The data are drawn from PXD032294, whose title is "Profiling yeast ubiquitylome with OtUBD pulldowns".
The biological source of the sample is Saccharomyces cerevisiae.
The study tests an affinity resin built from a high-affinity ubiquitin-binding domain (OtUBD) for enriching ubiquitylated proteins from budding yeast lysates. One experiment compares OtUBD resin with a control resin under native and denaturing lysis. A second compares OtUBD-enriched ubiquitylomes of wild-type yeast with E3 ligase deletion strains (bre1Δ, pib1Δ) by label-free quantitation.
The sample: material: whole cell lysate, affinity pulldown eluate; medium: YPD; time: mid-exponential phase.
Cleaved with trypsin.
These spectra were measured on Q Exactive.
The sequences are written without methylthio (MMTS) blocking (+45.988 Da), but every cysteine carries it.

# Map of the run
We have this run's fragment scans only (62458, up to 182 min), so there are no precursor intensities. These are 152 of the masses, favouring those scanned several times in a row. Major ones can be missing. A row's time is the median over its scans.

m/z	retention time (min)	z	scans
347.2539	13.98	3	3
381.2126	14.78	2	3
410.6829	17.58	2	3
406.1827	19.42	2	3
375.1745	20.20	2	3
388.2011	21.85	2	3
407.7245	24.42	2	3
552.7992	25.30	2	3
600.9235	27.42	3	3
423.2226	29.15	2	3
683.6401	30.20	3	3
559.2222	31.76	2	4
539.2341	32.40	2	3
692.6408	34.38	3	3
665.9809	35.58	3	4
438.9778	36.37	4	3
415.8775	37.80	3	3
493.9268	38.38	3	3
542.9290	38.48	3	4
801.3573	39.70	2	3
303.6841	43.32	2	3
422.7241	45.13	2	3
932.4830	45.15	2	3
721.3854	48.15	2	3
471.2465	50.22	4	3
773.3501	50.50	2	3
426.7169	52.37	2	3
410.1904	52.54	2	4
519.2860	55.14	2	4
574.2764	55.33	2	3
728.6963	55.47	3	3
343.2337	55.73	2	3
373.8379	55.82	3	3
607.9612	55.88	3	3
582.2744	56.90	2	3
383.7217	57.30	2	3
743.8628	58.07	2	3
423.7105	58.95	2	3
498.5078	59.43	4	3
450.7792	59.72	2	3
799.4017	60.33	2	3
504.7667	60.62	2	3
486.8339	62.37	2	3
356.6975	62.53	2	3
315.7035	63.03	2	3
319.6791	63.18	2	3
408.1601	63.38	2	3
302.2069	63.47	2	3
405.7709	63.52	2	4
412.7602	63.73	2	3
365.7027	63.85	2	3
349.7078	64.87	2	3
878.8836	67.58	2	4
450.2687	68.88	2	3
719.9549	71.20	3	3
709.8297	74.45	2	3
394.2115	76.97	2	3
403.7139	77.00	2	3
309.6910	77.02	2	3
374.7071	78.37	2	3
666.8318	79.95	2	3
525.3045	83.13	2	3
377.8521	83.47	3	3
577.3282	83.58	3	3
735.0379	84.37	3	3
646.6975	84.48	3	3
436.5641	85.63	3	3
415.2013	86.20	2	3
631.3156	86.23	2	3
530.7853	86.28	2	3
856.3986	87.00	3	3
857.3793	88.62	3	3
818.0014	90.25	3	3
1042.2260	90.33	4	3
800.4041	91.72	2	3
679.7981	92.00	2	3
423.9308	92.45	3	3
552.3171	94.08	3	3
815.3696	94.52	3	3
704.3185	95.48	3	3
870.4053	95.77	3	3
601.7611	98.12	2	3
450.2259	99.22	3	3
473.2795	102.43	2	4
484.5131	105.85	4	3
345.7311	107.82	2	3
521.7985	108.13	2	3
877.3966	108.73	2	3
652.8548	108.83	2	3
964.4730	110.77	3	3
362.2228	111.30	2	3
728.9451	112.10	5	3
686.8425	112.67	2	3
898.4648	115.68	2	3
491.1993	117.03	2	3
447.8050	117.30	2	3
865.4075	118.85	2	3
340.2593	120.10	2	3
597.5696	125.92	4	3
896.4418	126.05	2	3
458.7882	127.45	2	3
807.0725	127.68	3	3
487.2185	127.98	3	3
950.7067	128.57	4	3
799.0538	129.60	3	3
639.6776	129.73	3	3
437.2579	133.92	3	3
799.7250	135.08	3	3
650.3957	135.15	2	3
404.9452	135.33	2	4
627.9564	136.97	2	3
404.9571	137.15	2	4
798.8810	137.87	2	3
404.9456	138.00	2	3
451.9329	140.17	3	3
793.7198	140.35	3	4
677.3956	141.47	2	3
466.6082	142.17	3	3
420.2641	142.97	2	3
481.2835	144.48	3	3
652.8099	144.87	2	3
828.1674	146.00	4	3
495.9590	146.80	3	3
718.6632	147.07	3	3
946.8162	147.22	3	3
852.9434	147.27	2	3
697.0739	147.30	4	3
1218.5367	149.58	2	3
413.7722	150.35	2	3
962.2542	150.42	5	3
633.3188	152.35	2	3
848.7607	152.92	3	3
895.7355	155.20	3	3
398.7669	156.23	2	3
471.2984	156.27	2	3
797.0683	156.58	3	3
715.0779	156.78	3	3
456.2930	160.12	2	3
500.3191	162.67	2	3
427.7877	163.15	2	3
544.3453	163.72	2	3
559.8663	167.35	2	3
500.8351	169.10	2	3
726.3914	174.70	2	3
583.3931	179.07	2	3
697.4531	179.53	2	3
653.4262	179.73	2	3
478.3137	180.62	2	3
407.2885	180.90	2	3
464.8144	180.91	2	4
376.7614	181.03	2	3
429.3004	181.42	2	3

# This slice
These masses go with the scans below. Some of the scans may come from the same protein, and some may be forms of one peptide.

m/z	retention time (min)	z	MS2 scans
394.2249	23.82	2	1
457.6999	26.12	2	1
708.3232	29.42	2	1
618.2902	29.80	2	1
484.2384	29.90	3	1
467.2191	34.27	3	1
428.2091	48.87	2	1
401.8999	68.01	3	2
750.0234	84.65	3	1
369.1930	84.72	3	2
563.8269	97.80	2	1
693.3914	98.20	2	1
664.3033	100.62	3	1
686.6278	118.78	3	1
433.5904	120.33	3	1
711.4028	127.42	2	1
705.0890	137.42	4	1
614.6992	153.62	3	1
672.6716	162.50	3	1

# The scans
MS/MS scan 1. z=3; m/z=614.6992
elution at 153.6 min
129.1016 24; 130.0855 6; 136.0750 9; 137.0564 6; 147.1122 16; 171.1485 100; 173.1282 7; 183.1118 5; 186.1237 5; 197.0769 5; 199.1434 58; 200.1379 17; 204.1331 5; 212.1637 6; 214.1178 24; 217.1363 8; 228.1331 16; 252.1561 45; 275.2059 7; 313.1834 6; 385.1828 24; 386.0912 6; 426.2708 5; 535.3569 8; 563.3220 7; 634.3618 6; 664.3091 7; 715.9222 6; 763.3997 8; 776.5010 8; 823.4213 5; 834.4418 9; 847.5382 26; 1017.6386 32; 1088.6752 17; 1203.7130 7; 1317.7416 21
Match: VVVNLNDAGLALQLFKK (very high)
Source protein: 26S proteasome regulatory subunit RPN2 (RPN2, P32565)
Matched peaks:
147.11 y1
275.21 y2
535.36 y4
776.50 y6
847.54 y7
1017.64 y9
1088.68 y10
1203.71 y11
1317.74 y12
715.92 y13²⁺
199.14 b2
129.10 y1-H2O
130.09 y1-NH3
171.15 a2
186.12 VN-CO internal
200.14 NL-CO internal
214.12 VN internal
228.13 NL internal
313.18 VVN internal
426.27 VVNL internal

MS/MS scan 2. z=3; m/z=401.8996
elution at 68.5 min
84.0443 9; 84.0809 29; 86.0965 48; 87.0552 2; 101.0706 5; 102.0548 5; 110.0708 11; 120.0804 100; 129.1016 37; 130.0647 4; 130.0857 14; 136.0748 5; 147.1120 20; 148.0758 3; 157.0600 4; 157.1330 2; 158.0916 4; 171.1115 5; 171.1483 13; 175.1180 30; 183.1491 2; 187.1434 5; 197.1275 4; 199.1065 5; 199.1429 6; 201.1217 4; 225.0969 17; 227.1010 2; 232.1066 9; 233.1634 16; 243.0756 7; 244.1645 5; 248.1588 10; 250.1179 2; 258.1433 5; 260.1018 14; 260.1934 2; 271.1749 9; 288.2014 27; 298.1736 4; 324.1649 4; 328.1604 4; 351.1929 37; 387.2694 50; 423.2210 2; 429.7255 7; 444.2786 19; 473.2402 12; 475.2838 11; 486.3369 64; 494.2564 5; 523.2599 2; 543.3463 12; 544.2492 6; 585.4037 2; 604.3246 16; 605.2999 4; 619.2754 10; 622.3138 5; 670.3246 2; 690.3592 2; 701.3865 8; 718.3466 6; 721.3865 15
Match: FKGNN[Deamidated]GVVVLR (moderate); alternatively FKGN[Deamidated]NGVVVLR (very low)
The site of the modification is ambiguous.
Source protein: 26S proteasome regulatory subunit RPN2 (RPN2, P32565)
Matched peaks for the leading candidate:
175.12 y1
288.20 y2
387.27 y3
486.34 y4
585.40 y5
619.28 b6
718.35 b7
158.09 y1-NH3
271.17 y2-NH3
544.25 b5-H2O
171.15 VV-CO internal
199.14 VV internal
84.08 imm(K-NH3)
86.10 imm(L/I)
87.06 imm(N)
120.08 imm(F)

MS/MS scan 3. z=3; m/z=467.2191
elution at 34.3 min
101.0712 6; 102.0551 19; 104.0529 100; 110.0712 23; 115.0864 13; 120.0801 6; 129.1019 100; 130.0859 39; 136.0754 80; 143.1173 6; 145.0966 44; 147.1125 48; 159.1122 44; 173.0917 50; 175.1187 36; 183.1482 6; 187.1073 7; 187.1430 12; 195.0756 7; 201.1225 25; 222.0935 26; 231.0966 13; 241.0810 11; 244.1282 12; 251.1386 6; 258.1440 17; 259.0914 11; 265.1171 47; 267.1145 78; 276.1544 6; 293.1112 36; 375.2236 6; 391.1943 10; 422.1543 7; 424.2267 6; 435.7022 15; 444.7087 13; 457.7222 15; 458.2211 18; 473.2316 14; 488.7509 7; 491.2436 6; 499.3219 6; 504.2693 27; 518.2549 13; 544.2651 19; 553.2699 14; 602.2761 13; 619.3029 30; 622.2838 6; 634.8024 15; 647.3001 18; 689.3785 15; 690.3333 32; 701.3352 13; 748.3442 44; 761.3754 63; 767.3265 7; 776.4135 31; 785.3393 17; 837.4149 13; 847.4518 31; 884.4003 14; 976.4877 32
Match: MYEEASGKEVEK (very high)
Source protein: 26S proteasome regulatory subunit RPN2 (RPN2, P32565)
Matched peaks:
147.11 y1
276.15 y2
375.22 y3
504.27 y4
689.38 y6
776.41 y7
847.45 y8
424.23 y8²⁺
976.49 y9
488.75 y9²⁺
553.27 y10²⁺
634.80 y11²⁺
129.10 y1-H2O
130.09 y1-NH3
258.14 y2-H2O
544.27 y10-H2O²⁺
267.11 a2
422.15 YEE internal
102.06 imm(E)
104.05 imm(M)
136.08 imm(Y)
Likely also present: TAAADIESR, charge 2, m/z 467.24; its peaks: b2 173.09, y1 175.12, b3 244.13, y3 391.19, y5 619.30, y7 761.38

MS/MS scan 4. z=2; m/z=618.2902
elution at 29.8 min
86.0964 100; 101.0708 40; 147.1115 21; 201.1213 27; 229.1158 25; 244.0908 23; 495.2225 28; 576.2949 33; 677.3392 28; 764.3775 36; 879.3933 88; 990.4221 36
Match: LDQDSTSENVK (very high)
Source protein: 26S proteasome regulatory subunit RPN2 (RPN2, P32565)
Matched peaks:
147.11 y1
576.29 y5
677.34 y6
764.38 y7
879.39 y8
229.12 b2
990.42 y9-NH3
495.22 y9-H2O²⁺
201.12 a2
244.09 DQ internal
86.10 imm(L/I)
101.07 imm(Q)

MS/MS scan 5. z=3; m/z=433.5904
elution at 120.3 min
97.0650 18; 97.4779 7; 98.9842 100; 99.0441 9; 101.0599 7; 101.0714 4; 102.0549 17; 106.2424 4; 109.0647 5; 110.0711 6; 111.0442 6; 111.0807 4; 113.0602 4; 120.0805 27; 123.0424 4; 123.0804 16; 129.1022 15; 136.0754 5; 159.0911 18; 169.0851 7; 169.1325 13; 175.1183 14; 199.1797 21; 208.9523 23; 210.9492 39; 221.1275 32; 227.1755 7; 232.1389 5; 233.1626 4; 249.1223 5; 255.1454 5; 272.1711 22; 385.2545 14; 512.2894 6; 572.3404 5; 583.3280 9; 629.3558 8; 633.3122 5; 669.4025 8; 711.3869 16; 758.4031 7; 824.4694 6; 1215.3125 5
Match: TFLLLQAHLSR (very high)
Source protein: RQC trigger complex helicase SLH1 (SLH1, P53327)
Matched peaks:
175.12 y1
512.29 y4
583.33 y5
711.39 y6
824.47 y7
249.12 b2
221.13 a2
101.07 imm(Q)
110.07 imm(H)
120.08 imm(F)

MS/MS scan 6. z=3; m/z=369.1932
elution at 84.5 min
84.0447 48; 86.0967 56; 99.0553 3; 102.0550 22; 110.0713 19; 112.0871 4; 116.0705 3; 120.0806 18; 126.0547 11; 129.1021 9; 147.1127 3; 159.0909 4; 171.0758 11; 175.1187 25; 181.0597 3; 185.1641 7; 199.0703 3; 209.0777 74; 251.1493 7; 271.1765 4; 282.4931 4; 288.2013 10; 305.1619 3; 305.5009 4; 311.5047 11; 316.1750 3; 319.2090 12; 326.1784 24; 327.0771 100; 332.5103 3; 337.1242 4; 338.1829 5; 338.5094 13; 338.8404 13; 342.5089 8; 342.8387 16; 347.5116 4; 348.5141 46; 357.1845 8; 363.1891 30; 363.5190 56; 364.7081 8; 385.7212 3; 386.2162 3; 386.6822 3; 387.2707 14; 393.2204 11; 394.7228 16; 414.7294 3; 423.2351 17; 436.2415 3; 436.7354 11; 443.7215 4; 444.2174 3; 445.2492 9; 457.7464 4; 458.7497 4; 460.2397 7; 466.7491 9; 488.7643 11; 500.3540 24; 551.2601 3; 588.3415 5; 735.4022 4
Match: no confident match

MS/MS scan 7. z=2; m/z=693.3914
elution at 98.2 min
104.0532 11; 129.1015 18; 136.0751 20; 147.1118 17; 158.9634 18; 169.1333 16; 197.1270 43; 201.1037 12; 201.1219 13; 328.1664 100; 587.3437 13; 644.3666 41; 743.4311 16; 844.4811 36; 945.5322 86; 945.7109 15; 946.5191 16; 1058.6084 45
Match: MPVITTVGGAQAIK (very high)
Source protein: KH domain-containing protein YLL032C (YLL032C, Q07834)
Matched peaks:
147.11 y1
587.34 y6
644.37 y7
743.43 y8
844.48 y9
945.53 y10
1058.61 y11
328.17 b3
129.10 y1-H2O
201.10 a2
169.13 PV-CO internal
197.13 PV internal
201.12 TV internal
104.05 imm(M)

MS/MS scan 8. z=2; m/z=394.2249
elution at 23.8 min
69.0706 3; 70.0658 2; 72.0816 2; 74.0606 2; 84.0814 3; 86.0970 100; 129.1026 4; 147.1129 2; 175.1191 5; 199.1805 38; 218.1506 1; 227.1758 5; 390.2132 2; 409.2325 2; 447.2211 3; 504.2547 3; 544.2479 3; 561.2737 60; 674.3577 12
Match: IIGNSQR (very high)
Source protein: Partitioning protein REP1 (REP1, P03871)
Matched peaks:
175.12 y1
390.21 y3
504.25 y4
561.27 y5
674.36 y6
227.18 b2
544.25 y5-NH3
199.18 a2
86.10 imm(L/I)

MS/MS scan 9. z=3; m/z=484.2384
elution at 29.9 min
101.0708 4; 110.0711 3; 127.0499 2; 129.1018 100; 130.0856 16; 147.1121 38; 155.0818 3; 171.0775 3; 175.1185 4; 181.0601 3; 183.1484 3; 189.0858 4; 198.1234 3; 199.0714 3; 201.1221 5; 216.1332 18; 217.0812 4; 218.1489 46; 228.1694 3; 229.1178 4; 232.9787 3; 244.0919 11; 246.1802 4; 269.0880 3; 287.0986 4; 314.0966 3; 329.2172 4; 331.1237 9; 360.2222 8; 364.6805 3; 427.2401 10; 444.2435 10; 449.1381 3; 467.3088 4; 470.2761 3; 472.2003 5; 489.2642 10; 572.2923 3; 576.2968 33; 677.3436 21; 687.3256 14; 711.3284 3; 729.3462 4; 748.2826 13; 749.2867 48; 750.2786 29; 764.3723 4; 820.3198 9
Relative to scan 4, the neutral mass is about 215.13 Da heavier. Shared peaks include scan 4's y1, y5, y6 and y7. Moved by the same mass: scan 4's b2 to 444.24 (b4 here).
Match: SKLDQDSTSENVK (very high)
Source protein: 26S proteasome regulatory subunit RPN2 (RPN2, P32565)
Matched peaks:
147.11 y1
246.18 y2
360.22 y3
489.26 y4
576.30 y5
677.34 y6
764.37 y7
216.13 b2
329.22 b3
444.24 b4
687.33 b6
129.10 y1-H2O
130.09 y1-NH3
228.17 y2-H2O
198.12 b2-H2O
331.12 QDS internal
472.20 LDQD internal
101.07 imm(Q)

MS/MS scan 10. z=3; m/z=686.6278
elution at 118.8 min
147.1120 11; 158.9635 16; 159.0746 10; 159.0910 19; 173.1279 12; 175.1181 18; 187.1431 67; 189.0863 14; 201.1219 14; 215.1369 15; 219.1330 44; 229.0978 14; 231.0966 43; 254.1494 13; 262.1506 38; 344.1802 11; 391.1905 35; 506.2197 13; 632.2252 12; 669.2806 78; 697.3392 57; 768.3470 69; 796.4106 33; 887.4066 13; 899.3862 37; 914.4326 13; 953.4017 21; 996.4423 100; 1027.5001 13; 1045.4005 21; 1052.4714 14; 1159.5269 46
Match: QCIMQHFQPMVYDESR (very high)
Source protein: Partitioning protein REP1 (REP1, P03871)
Matched peaks:
175.12 y1
262.15 y2
391.19 y3
506.22 y4
669.28 y5
768.35 y6
899.39 y7
996.44 y8
632.23 b5-H2O
1045.40 b8-NH3
229.10 PM internal

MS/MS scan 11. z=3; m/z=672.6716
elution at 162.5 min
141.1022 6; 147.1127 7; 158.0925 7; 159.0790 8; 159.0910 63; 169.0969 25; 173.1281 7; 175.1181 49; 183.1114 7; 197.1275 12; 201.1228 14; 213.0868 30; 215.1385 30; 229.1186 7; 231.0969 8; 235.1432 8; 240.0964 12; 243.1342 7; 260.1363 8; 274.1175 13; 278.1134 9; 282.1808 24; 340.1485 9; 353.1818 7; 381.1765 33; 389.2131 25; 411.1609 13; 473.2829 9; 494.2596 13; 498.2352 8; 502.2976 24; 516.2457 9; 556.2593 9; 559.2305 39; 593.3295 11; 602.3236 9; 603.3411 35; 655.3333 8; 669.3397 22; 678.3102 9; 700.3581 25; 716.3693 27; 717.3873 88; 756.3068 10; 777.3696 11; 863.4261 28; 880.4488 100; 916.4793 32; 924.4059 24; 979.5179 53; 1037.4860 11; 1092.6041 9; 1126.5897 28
Match: ELDWPDPALVYNTIVDR (very high)
Source protein: Partitioning protein REP1 (REP1, P03871)
Matched peaks:
175.12 y1
389.21 y3
502.30 y4
603.34 y5
717.39 y6
880.45 y7
979.52 y8
1092.60 y9
243.13 b2
924.41 b8
1037.49 b9
158.09 y1-NH3
700.36 y6-NH3
863.43 y7-NH3
340.15 b3-H2O
215.14 a2
141.10 PA-CO internal
169.10 PA internal
201.12 LD-CO internal
213.09 PD internal
229.12 LD internal
278.11 YN internal
282.18 PAL internal
381.18 PDPA internal
494.26 PDPAL internal
593.33 PDPALV internal
159.09 imm(W)

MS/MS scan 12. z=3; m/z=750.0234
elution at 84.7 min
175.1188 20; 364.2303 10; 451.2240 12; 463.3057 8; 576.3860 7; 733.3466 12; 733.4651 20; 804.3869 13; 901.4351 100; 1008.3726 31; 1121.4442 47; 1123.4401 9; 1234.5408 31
Match: M[Oxidation]SYNTHEEIIIPAADQASNK (high)
Source protein: RQC trigger complex helicase SLH1 (SLH1, P53327)
Matched peaks:
733.35 y7
804.39 y8
901.44 y9
451.22 y9²⁺
1008.37 b8
1121.44 b9
1234.54 b10

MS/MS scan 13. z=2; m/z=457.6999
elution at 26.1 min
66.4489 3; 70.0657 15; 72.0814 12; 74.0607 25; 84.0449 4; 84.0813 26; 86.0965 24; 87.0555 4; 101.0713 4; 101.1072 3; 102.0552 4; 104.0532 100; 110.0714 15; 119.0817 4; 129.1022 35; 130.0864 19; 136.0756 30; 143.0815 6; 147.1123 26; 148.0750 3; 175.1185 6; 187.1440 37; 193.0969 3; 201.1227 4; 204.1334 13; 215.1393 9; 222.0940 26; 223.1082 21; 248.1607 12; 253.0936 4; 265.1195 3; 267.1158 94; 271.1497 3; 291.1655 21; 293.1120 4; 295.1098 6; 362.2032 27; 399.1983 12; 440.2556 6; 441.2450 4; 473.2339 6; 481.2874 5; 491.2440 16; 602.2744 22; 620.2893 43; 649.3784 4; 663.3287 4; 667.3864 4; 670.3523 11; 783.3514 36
Against scan 3, the neutral mass is about 485.25 Da lighter. Shared peaks include that scan's y1. Moved by the same mass: that scan's y6 to 204.13 (y2 here), y7 to 291.17 (y3 here), y8 to 362.20 (y4 here), y9 to 491.24 (y5 here).
Match: MYEEASGK (very high)
Source protein: 26S proteasome regulatory subunit RPN2 (RPN2, P32565)
Matched peaks:
147.11 y1
204.13 y2
291.17 y3
362.20 y4
491.24 y5
620.29 y6
783.35 y7
295.11 b2
129.10 y1-H2O
130.09 y1-NH3
473.23 y5-H2O
602.27 y6-H2O
267.12 a2
265.12 YE-CO internal
293.11 YE internal
84.04 imm(E-H2O)
84.08 imm(K-NH3)
101.11 imm(K)
102.06 imm(E)
104.05 imm(M)
136.08 imm(Y)

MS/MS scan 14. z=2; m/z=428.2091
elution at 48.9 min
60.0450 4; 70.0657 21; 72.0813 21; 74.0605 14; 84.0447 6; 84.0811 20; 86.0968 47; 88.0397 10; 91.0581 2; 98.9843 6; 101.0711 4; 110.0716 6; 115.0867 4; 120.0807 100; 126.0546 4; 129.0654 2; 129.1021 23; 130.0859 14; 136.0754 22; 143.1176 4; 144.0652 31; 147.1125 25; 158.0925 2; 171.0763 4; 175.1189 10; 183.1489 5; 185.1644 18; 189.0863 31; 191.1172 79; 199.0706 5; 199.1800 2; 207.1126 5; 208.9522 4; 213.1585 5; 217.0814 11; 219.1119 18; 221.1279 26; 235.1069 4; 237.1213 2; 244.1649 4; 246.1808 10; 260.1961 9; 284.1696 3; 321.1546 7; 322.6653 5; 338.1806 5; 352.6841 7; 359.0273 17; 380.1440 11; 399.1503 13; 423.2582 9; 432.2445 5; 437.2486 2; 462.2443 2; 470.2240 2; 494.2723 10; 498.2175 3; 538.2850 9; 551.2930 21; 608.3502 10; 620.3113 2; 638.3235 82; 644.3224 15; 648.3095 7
Match: DTTDYLK (high)
Source protein: 26S proteasome regulatory subunit RPN2 (RPN2, P32565)
Matched peaks:
147.11 y1
260.20 y2
423.26 y3
538.29 y4
217.08 b2
129.10 y1-H2O
130.09 y1-NH3
199.07 b2-H2O
88.04 a1
189.09 a2
380.14 TDY internal
74.06 imm(T)
84.08 imm(K-NH3)
86.10 imm(L/I)
136.08 imm(Y)
Likely also present: AFSGGVYR, charge 2, m/z 428.72; its peaks: y1 175.12, b2 219.11, y2 338.18, y3 437.25, y4 494.27, y5 551.29, y6 638.32

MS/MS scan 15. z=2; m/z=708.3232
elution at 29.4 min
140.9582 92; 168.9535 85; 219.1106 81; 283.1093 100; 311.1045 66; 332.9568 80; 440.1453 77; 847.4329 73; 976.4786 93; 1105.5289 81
Match: M[Oxidation]YEEASGKEVEK (low)
Source protein: 26S proteasome regulatory subunit RPN2 (RPN2, P32565), if the peptide is right
Matched peaks:
976.48 y9
1105.53 y10
311.10 b2
440.15 b3
283.11 a2

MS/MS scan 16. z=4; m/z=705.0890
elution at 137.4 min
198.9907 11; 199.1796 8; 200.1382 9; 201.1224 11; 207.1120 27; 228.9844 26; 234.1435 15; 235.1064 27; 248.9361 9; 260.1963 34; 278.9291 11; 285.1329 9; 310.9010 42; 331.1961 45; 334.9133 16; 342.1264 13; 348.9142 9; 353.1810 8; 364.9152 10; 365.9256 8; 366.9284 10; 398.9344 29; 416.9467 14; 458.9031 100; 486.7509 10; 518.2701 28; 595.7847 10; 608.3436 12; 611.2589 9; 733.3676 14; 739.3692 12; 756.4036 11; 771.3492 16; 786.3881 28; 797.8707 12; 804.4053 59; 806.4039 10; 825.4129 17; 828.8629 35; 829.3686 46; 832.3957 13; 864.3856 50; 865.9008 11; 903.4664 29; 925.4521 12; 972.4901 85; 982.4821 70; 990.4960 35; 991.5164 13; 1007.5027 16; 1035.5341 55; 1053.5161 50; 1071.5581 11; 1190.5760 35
Match: FSLFHTAVSVAN[Deamidated]GFM[Oxidation]HAGTTDNSFIK as its M+1 isotope (high)
Source protein: 26S proteasome regulatory subunit RPN2 (RPN2, P32565)
Matched peaks:
260.20 y2
608.34 y5
925.45 y8
982.48 y9
1053.52 y10
1190.58 y11
595.78 y11²⁺
771.35 y14²⁺
828.86 y15²⁺
864.39 y16²⁺
235.11 b2
733.37 b6
804.41 b7
903.47 b8
990.50 b9
353.18 y6-H2O²⁺
806.40 y7-H2O
786.39 b7-H2O
972.49 b9-H2O
486.75 b9-H2O²⁺
1071.56 b10-H2O
207.11 a2
201.12 SL internal
285.13 FH internal
829.37 y15²⁺ iso1

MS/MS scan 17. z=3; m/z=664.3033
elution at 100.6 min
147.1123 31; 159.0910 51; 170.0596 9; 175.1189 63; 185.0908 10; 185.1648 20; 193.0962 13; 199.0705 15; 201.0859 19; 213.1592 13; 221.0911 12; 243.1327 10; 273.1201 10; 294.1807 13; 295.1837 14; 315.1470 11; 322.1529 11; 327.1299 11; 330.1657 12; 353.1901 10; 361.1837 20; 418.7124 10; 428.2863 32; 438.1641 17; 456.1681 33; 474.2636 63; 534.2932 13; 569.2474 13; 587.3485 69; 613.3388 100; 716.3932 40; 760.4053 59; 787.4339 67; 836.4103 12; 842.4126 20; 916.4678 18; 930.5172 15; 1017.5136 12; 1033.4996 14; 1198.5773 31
Match: WQSEAEDQTEAEIIADR (very high)
Source protein: Partitioning protein REP1 (REP1, P03871)
Matched peaks:
175.12 y1
361.18 y3
474.26 y4
587.35 y5
294.18 y5²⁺
716.39 y6
787.43 y7
916.47 y8
1017.51 y9
315.15 b2
273.12 y2-NH3
201.09 EA internal
243.13 EI internal
159.09 imm(W)

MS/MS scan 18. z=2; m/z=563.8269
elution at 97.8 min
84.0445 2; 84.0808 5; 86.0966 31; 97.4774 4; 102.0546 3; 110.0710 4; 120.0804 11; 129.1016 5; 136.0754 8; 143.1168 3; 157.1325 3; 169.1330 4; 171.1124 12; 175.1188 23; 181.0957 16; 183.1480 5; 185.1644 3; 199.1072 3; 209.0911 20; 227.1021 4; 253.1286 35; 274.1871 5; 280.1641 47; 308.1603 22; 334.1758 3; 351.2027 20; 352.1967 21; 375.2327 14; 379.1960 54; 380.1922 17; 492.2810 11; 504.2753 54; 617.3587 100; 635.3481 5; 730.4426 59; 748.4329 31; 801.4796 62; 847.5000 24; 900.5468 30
Match: EPVALIETVR (very high)
Source protein: 26S proteasome regulatory subunit RPN2 (RPN2, P32565)
Matched peaks:
175.12 y1
274.19 y2
375.23 y3
504.28 y4
617.36 y5
730.44 y6
801.48 y7
900.55 y8
227.10 b2
209.09 b2-H2O
308.16 b3-H2O
379.20 b4-H2O
492.28 b5-H2O
102.05 a1
199.11 a2
143.12 VA-CO internal
171.11 VA internal
84.04 imm(E-H2O)
86.10 imm(L/I)

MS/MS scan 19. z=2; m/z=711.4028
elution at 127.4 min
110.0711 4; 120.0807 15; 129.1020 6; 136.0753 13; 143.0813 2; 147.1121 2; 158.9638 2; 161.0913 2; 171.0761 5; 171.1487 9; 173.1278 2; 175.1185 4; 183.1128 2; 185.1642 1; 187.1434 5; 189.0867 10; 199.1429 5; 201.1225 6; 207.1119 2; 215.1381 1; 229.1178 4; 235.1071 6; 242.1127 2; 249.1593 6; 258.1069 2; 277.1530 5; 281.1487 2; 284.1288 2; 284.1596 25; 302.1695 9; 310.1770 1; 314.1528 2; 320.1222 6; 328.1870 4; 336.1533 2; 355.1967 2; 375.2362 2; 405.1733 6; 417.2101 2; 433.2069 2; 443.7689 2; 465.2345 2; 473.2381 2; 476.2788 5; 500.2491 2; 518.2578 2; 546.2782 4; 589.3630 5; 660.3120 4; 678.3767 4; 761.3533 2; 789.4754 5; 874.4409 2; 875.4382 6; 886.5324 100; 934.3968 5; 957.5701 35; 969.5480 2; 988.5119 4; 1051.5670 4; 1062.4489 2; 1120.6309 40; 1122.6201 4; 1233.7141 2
Match: TSIYAPSLITLSR (very high)
Source protein: KH domain-containing protein YLL032C (YLL032C, Q07834)
Matched peaks:
175.12 y1
375.24 y3
476.28 y4
589.36 y5
789.48 y7
886.53 y8
443.77 y8²⁺
957.57 y9
1120.63 y10
1233.71 y11
189.09 b2
302.17 b3
465.23 b4
171.08 b2-H2O
284.16 b3-H2O
518.26 b5-H2O
161.09 a2
173.13 SI-CO internal
183.11 SI-H2O internal
187.14 IT-CO internal
201.12 SI internal
207.11 YA-CO internal
215.14 IT internal
235.11 YA internal
249.16 IY-CO internal
277.15 IY internal
136.08 imm(Y)

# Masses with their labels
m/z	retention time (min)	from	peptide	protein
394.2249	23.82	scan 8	IIGNSQR	REP1
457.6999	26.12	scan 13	MYEEASGK	RPN2
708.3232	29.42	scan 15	M[Oxidation]YEEASGKEVEK (uncertain)	RPN2, if the peptide is right
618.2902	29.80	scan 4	LDQDSTSENVK	RPN2
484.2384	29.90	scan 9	SKLDQDSTSENVK	RPN2
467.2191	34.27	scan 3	MYEEASGKEVEK	RPN2
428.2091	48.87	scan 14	DTTDYLK	RPN2
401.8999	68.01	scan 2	FKGNN[Deamidated]GVVVLR (site uncertain)	RPN2
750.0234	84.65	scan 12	M[Oxidation]SYNTHEEIIIPAADQASNK	SLH1
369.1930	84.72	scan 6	not assigned	-
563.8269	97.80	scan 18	EPVALIETVR	RPN2
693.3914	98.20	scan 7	MPVITTVGGAQAIK	YLL032C
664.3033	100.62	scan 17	WQSEAEDQTEAEIIADR	REP1
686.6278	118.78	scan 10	QCIMQHFQPMVYDESR	REP1
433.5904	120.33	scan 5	TFLLLQAHLSR	SLH1
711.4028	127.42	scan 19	TSIYAPSLITLSR	YLL032C
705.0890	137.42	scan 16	FSLFHTAVSVAN[Deamidated]GFM[Oxidation]HAGTTDNSFIK as its M+1 isotope	RPN2
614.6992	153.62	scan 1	VVVNLNDAGLALQLFKK	RPN2
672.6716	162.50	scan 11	ELDWPDPALVYNTIVDR	REP1

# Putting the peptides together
- Scans 1, 2, 3, 4, 9, 13, 14, 16 and 18: 9 peptides of 26S proteasome regulatory subunit RPN2 (RPN2, P32565). These scans cover residues 172-184, 228-244, 325-350, 418-424, 787-798, 896-906 and 912-921 of its 945 residues. Scan 15 may belong here too.
- Scans 5 and 12: 2 peptides of RQC trigger complex helicase SLH1 (SLH1, P53327). These scans cover residues 243-262 and 1712-1722 of its 1967 residues.
- Scans 7 and 19: 2 peptides of KH domain-containing protein YLL032C (YLL032C, Q07834). These scans cover residues 217-229 and 768-781 of its 825 residues.
- Scans 8, 10, 11 and 17: 4 peptides of Partitioning protein REP1 (REP1, P03871). These scans cover residues 12-27, 69-85 and 262-285 of its 373 residues.